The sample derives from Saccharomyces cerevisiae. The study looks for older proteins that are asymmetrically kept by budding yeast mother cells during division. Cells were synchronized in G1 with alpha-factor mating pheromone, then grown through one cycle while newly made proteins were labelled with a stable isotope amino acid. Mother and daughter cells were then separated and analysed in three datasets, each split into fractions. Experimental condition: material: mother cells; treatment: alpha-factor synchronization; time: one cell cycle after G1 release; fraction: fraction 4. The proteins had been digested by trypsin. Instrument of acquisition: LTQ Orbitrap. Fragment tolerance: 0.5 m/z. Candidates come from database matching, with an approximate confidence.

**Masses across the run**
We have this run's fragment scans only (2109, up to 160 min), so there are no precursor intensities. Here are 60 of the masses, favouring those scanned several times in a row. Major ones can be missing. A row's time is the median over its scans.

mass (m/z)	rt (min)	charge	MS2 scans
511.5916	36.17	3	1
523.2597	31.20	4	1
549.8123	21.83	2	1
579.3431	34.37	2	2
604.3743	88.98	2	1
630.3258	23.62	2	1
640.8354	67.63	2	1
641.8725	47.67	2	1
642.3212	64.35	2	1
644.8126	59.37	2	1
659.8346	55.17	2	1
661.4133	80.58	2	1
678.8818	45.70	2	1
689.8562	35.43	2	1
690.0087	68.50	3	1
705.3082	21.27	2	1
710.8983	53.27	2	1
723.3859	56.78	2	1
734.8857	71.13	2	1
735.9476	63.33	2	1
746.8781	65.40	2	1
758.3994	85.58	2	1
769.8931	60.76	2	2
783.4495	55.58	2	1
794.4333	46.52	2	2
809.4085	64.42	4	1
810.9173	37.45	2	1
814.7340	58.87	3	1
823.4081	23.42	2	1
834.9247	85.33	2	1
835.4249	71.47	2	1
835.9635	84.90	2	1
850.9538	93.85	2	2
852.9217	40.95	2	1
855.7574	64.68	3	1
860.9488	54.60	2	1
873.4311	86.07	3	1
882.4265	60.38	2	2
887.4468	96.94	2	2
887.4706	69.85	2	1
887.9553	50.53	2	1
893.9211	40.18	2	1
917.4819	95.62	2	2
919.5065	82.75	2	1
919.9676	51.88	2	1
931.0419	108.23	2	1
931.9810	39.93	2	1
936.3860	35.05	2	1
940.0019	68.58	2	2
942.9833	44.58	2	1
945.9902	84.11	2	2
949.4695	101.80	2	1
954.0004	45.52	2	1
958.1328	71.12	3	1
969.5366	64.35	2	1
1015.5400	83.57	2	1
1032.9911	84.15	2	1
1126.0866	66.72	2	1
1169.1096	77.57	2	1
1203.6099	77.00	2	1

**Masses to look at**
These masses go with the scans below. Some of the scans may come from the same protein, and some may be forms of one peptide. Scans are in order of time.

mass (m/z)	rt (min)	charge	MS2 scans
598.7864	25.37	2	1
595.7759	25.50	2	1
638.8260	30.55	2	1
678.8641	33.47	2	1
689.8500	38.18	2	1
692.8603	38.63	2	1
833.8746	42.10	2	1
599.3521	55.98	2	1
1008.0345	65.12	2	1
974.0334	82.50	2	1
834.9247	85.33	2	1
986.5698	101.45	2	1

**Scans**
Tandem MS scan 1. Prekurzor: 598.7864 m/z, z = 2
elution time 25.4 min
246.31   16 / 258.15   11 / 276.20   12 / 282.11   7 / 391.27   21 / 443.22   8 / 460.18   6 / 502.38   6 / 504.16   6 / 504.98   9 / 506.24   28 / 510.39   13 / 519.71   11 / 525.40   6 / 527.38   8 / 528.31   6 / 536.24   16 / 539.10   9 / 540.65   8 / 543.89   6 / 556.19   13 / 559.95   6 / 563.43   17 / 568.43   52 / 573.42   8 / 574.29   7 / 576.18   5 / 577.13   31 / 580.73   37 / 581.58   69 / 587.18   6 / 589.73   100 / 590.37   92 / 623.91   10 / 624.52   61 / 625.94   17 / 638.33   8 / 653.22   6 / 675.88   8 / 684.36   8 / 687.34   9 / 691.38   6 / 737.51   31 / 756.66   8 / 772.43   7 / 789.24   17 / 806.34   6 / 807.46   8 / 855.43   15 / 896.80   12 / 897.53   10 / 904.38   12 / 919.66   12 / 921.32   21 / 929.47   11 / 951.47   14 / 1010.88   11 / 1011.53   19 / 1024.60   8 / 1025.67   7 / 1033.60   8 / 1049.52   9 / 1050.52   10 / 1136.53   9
Assignment: ANNC[Carbamidomethyl]INLDEK[Label:13C(6)]
Match probability: 0.99
Source protein: Inositol-3-phosphate synthase (INO1, P11986)
Annotation: 443.22 [b4-NH3], 460.18 [b4], 506.24 [y8++], 510.39 [y4], 556.19 [b5-NH3], 563.43 [y9++], 573.42 [b5], 589.73 [prec-H2O++], 624.52 [y5], 687.34 [b6], 737.51 [y6], 772.43 [a7], 897.53 [y7], 1011.53 [y8]

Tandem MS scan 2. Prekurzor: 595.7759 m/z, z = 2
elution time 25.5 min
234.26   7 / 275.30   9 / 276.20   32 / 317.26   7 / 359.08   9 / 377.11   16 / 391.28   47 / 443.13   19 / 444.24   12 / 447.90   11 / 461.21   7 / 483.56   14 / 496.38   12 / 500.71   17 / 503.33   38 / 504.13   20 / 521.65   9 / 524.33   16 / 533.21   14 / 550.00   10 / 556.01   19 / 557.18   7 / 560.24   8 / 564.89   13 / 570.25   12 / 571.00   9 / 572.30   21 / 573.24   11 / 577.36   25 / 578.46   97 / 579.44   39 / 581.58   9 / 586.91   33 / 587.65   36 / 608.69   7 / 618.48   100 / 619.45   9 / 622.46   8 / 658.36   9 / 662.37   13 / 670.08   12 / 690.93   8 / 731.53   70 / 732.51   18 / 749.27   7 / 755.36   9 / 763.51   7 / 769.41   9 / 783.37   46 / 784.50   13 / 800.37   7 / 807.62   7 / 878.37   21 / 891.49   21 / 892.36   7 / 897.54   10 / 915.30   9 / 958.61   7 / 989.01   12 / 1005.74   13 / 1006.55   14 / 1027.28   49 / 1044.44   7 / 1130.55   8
Against scan 1, this peptide measures about 6.02 Da lighter. Moved by the same mass, divided by the ion's charge: scan 1's y5 to 618.48, y6 to 731.53, y7 to 891.49, y8++ to 503.33, y9++ to 560.24.
Assignment: ANNC[Carbamidomethyl]INLDEK
Match probability: 0.99
Source protein: Inositol-3-phosphate synthase (INO1, P11986)
Annotation: 276.20 [y2], 391.28 [y3], 443.13 [b4-NH3], 503.33 [y8++], 560.24 [y9++], 586.91 [prec-H2O++], 587.65 [prec-NH3++], 618.48 [y5], 619.45 [y5 iso1], 731.53 [y6], 732.51 [y6 iso1], 800.37 [b7], 891.49 [y7], 892.36 [y7 iso1], 897.54 [b8-H2O], 1044.44 [b9]

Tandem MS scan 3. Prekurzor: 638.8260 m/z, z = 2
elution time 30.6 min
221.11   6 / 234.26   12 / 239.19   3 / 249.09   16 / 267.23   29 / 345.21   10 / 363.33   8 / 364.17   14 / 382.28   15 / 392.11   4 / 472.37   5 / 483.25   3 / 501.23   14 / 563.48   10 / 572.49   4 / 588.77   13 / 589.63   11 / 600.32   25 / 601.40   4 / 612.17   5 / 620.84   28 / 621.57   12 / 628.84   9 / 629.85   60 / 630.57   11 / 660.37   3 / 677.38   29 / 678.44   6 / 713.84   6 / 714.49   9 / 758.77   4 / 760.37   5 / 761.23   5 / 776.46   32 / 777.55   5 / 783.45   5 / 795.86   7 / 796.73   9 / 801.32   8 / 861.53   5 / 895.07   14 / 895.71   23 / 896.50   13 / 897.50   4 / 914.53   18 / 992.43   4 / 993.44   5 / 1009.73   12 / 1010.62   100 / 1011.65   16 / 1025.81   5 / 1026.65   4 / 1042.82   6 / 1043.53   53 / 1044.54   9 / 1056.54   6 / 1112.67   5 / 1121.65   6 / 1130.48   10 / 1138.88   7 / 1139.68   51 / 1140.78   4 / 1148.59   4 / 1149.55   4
Assignment: HEDLVNSIESK[Label:13C(6)]
Match probability: 0.98
Source protein: Cytochrome b-c1 complex subunit 1, mitochondrial (COR1, P07256)
Annotation: 239.19 [a2], 249.09 [b2-H2O], 267.23 [b2], 364.17 [b3-H2O], 382.28 [b3], 629.85 [prec-H2O++], 895.71 [y8], 1010.62 [y9], 1011.65 [y9 iso1], 1121.65 [y10-H2O], 1139.68 [y10], 1140.78 [y10 iso1]

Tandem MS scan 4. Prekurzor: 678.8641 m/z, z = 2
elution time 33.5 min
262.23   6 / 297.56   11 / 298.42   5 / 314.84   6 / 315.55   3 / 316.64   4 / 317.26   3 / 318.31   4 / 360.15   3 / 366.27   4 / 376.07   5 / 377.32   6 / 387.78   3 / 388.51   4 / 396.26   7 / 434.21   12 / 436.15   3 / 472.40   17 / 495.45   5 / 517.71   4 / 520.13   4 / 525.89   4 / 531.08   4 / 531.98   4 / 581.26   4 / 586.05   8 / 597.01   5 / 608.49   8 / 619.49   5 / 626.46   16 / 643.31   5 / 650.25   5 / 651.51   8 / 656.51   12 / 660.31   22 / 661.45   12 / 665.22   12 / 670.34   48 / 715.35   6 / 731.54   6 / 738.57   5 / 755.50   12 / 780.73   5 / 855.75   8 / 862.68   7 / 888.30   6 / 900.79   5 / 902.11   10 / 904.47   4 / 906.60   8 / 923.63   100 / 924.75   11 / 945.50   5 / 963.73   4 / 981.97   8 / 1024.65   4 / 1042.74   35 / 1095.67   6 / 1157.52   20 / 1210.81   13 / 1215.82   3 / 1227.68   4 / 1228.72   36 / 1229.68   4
Assignment: no reliable match

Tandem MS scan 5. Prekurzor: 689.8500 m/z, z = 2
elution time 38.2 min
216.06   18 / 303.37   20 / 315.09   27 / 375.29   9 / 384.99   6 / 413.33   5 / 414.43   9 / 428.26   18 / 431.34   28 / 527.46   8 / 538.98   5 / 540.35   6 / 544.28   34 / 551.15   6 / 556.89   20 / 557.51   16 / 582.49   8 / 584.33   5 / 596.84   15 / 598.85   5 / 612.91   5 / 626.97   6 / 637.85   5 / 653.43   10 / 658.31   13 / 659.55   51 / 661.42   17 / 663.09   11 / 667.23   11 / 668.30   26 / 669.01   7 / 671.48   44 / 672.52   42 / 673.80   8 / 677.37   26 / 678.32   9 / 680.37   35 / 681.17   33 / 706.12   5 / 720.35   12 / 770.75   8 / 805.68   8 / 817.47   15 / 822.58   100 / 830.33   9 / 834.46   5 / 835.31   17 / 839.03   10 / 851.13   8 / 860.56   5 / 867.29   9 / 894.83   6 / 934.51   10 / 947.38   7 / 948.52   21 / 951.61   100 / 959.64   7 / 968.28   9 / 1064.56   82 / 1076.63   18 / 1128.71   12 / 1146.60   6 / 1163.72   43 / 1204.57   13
Assignment: SQVLEYDLQQR
Match probability: 0.99
Source protein: Inositol-3-phosphate synthase (INO1, P11986)
Annotation: 216.06 [b2], 303.37 [y2], 315.09 [b3], 413.33 [y3-H2O], 414.43 [y3-NH3], 428.26 [b4], 431.34 [y3], 527.46 [y4-NH3], 540.35 [b5-NH3], 544.28 [y4], 557.51 [b5], 582.49 [y9++], 659.55 [y5], 680.37 [prec-H2O++], 720.35 [b6], 817.47 [b7-H2O], 822.58 [y6], 835.31 [b7], 934.51 [y7-NH3], 948.52 [b8], 951.61 [y7], 1064.56 [y8], 1076.63 [b9], 1146.60 [y9-NH3], 1163.72 [y9], 1204.57 [b10]

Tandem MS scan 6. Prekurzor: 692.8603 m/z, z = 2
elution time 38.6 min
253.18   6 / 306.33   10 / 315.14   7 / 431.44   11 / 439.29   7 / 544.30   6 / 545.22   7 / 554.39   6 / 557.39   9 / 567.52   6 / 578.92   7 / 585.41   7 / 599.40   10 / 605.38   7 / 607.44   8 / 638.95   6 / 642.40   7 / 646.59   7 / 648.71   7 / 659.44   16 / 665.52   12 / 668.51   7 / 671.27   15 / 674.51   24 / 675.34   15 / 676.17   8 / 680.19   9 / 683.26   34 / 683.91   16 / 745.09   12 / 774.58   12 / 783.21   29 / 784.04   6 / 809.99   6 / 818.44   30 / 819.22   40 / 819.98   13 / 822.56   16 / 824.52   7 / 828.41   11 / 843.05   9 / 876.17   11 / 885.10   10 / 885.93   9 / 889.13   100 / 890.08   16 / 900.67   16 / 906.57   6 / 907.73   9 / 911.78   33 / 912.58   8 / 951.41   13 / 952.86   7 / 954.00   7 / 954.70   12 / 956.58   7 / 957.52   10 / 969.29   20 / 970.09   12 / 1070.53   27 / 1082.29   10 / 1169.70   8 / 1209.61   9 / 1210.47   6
Compared with scan 5, this peptide measures about 6.02 Da heavier. Shared peaks include scan 5's b3 and b5. Moved by the same mass: scan 5's y5 to 665.52, y6 to 828.41, y7 to 957.52, y8 to 1070.53, y9 to 1169.70.
Assignment: SQVLEYDLQQR[Label:13C(6)]
Match probability: 0.70
Source protein: Inositol-3-phosphate synthase (INO1, P11986), if the peptide is right
Annotation: 315.14 [b3], 557.39 [b5], 585.41 [y9++], 665.52 [y5], 683.91 [prec-H2O++], 818.44 [b7-NH3], 828.41 [y6], 957.52 [y7], 1070.53 [y8], 1169.70 [y9]

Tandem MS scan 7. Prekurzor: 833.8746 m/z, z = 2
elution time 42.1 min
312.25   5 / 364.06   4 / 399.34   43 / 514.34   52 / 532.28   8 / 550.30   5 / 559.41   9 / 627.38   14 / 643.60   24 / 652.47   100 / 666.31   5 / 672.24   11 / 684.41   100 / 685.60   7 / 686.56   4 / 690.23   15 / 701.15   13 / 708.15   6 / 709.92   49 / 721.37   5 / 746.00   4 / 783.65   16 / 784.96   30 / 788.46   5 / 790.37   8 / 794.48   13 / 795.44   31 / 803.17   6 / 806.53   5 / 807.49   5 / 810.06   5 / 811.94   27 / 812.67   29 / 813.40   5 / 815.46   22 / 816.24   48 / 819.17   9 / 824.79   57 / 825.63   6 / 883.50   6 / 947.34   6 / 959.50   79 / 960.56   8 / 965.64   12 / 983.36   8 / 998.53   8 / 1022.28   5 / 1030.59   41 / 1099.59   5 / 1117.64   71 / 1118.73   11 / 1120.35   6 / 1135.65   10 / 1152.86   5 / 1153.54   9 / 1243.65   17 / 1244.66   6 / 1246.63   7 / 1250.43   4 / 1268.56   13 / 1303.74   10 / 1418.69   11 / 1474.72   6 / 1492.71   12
Assignment: TFDGESAFQGIDSHR
Match probability: 0.99
Source protein: Protein SOF1 (SOF1, P33750)
Annotation: 312.25 [y2], 399.34 [y3], 514.34 [y4], 532.28 [b5-H2O], 550.30 [b5], 559.41 [y10++], 627.38 [y5], 643.60 [y12-H2O++], 652.47 [y12++], 666.31 [y6-H2O], 684.41 [y6], 685.60 [y6 iso1], 709.92 [y13++], 783.65 [y14++], 794.48 [y7-H2O], 795.44 [y7-NH3], 824.79 [prec-H2O++], 959.50 [y8], 960.56 [y8 iso1], 983.36 [b9], 1030.59 [y9], 1099.59 [y10-H2O], 1117.64 [y10], 1118.73 [y10 iso1], 1135.65 [b11-H2O], 1153.54 [b11], 1246.63 [y11], 1268.56 [b12], 1303.74 [y12], 1418.69 [y13], 1474.72 [b14-H2O], 1492.71 [b14]

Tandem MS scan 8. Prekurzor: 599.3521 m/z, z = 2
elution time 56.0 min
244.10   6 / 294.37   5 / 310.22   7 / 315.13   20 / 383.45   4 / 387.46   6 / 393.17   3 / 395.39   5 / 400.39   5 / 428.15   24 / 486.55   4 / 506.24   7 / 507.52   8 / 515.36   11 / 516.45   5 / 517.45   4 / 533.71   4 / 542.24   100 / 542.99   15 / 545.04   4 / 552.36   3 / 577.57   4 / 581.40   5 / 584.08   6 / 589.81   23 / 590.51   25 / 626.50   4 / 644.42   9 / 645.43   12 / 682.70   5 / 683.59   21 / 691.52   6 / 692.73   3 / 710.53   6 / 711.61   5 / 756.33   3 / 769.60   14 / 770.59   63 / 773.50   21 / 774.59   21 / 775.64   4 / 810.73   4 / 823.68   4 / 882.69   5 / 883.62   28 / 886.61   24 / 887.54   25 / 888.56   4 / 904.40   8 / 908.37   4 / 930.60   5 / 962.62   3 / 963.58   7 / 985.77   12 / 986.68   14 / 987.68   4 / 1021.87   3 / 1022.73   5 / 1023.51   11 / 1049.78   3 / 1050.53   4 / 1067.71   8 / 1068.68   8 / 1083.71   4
Assignment: NELANVIK[Label:13C(6)]ER[Label:13C(6)]
Match probability: 0.75
Source protein: GRIP domain-containing protein RUD3 (RUD3, Q12234), if the peptide is right
Annotation: 244.10 [b2], 310.22 [y2], 428.15 [b4], 542.24 [b5], 590.51 [prec-H2O++], 770.59 [y6], 1083.71 [y9]

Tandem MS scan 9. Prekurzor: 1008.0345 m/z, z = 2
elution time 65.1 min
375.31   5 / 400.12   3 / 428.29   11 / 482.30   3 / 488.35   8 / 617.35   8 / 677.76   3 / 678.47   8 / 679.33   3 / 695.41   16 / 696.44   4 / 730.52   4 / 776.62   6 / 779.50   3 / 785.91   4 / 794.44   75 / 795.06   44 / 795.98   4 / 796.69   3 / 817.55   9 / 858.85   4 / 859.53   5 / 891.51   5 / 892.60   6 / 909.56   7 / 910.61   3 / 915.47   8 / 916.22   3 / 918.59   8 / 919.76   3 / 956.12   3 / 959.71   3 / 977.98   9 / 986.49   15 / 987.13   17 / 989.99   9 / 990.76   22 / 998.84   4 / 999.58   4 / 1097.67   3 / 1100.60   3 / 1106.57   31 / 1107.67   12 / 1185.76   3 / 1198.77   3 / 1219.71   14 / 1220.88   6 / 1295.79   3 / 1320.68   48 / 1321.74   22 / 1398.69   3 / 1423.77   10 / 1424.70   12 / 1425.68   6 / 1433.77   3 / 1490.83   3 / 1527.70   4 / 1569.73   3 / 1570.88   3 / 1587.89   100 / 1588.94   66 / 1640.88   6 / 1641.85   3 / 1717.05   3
Assignment: ANLEPGITITSTSLELGGNK
Match probability: 0.99
Source protein: Seventh homolog of septin 1 (SHS1, Q07657)
Annotation: 375.31 [y4], 428.29 [b4], 488.35 [y5], 617.35 [y6], 678.47 [b7-NH3], 679.33 [b7-NH3 iso1], 695.41 [b7], 696.44 [b7 iso1], 730.52 [y7], 779.50 [b8-NH3], 794.44 [y16++], 817.55 [y8], 891.51 [b9-H2O], 892.60 [b9-NH3], 909.56 [b9], 910.61 [b9 iso1], 915.47 [y18++], 918.59 [y9], 919.76 [y9 iso1], 1097.67 [b11], 1106.57 [y11], 1107.67 [y11 iso1], 1198.77 [b12], 1219.71 [y12], 1220.88 [y12 iso1], 1320.68 [y13], 1321.74 [y13 iso1], 1398.69 [b14], 1433.77 [y14], 1490.83 [y15], 1527.70 [b15], 1587.89 [y16], 1588.94 [y16 iso1], 1640.88 [b16], 1641.85 [b16 iso1], 1717.05 [y17]

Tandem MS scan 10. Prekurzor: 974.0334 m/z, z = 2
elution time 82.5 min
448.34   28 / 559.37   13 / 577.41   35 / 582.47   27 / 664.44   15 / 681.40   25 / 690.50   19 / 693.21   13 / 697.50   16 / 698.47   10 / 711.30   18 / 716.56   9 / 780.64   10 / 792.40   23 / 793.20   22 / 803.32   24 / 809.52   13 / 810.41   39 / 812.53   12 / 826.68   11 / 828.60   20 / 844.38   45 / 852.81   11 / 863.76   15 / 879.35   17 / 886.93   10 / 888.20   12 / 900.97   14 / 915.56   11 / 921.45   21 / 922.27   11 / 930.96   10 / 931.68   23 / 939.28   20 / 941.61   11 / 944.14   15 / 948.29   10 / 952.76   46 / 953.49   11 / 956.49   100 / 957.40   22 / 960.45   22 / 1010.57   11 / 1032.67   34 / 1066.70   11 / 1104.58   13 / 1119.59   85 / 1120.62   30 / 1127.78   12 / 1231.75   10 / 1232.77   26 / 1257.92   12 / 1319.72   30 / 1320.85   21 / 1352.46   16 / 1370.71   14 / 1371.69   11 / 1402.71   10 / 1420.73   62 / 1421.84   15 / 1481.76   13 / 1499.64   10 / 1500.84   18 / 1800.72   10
Assignment: VSIQVTSLSTQLIESVDK
Match probability: 0.99
Source protein: Rab guanine nucleotide exchange factor SEC2 (SEC2, P17065)
Annotation: 448.34 [y4], 559.37 [y5-H2O], 577.41 [y5], 690.50 [y6], 697.50 [b7-H2O], 828.60 [b8], 915.56 [b9], 931.68 [y8], 1032.67 [y9], 1119.59 [y10], 1120.62 [y10 iso1], 1127.78 [b11-NH3], 1232.77 [y11], 1257.92 [b12], 1319.72 [y12], 1320.85 [y12 iso1], 1420.73 [y13], 1421.84 [y13 iso1]

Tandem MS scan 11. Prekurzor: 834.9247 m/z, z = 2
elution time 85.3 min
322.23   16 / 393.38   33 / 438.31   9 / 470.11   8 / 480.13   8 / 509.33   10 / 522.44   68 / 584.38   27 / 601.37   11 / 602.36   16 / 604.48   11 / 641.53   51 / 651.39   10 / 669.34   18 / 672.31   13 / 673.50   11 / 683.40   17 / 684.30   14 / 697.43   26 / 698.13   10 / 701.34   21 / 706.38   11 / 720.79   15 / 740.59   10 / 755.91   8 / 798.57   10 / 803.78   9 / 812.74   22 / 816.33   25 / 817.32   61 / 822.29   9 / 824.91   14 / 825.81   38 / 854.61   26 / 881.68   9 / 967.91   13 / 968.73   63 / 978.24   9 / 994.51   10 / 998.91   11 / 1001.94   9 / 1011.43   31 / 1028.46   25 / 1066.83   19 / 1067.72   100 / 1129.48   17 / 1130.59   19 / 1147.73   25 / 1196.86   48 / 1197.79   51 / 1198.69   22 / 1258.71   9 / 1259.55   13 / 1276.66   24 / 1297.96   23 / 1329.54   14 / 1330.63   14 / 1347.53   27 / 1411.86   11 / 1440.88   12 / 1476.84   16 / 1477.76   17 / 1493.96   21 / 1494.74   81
Assignment: AWNTEVNNVLEAFR[Label:13C(6)]
Match probability: 0.99
Source protein: Endoplasmic oxidoreductin-1 (ERO1, Q03103)
Annotation: 584.38 [b5-H2O], 602.36 [b5], 641.53 [y5], 683.40 [b6-H2O], 701.34 [b6], 740.59 [y6], 798.57 [b7-NH3], 825.81 [prec-H2O++], 854.61 [y7], 968.73 [y8], 1028.46 [b9], 1067.72 [y9], 1196.86 [y10], 1297.96 [y11], 1411.86 [y12]

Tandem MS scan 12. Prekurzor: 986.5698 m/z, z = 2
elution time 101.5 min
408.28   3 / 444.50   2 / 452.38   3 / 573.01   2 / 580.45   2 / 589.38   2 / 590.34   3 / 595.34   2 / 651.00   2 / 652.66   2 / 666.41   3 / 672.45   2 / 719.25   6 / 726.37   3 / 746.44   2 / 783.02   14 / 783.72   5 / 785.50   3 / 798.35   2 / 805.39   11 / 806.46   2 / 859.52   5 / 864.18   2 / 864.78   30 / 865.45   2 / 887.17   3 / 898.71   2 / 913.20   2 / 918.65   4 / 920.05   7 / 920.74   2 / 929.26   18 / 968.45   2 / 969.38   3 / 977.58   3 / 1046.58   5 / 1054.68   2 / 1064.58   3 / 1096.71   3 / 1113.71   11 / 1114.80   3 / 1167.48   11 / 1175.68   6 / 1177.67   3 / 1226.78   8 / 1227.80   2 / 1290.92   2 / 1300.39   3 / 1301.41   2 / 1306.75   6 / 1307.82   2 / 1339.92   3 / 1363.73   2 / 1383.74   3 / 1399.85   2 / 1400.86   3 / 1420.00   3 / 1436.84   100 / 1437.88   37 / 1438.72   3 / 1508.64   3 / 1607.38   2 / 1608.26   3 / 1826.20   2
Assignment: DEYKPILQSLIVEALLK
Match probability: 0.99
Source protein: V-type proton ATPase subunit E (VMA4, P22203)
Annotation: 408.28 [b3], 672.45 [y6], 746.44 [b6], 783.02 [y14++], 785.50 [y7], 859.52 [b7], 864.78 [y15++], 898.71 [y8], 929.26 [y16++], 977.58 [prec-H2O++], 1046.58 [a9], 1096.71 [y10-NH3], 1113.71 [y10], 1114.80 [y10 iso1], 1226.78 [y11], 1227.80 [y11 iso1], 1339.92 [y12], 1399.85 [b12], 1436.84 [y13], 1437.88 [y13 iso1]

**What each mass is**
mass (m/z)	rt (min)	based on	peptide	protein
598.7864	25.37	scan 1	ANNC[Carbamidomethyl]INLDEK[Label:13C(6)]	INO1
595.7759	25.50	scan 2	ANNC[Carbamidomethyl]INLDEK	INO1
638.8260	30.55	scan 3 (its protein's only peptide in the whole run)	HEDLVNSIESK[Label:13C(6)]	COR1 (rests on one peptide)
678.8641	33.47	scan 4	not assigned	-
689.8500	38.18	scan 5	SQVLEYDLQQR	INO1
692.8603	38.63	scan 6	SQVLEYDLQQR[Label:13C(6)] (uncertain)	INO1, if the peptide is right
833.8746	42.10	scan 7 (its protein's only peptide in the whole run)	TFDGESAFQGIDSHR	SOF1 (rests on one peptide)
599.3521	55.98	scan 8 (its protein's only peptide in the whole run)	NELANVIK[Label:13C(6)]ER[Label:13C(6)] (uncertain)	RUD3, if the peptide is right (rests on one peptide)
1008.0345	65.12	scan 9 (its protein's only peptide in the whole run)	ANLEPGITITSTSLELGGNK	SHS1 (rests on one peptide)
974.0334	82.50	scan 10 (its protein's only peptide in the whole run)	VSIQVTSLSTQLIESVDK	SEC2 (rests on one peptide)
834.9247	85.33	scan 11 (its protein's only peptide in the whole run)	AWNTEVNNVLEAFR[Label:13C(6)]	ERO1 (rests on one peptide)
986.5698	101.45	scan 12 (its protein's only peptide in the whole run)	DEYKPILQSLIVEALLK	VMA4 (rests on one peptide)

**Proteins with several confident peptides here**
- Scans 1, 2 and 5: 2 peptides of Inositol-3-phosphate synthase (INO1, P11986). These scans cover residues 161-171 and 199-208 of its 533 residues. Scan 6 may belong here too.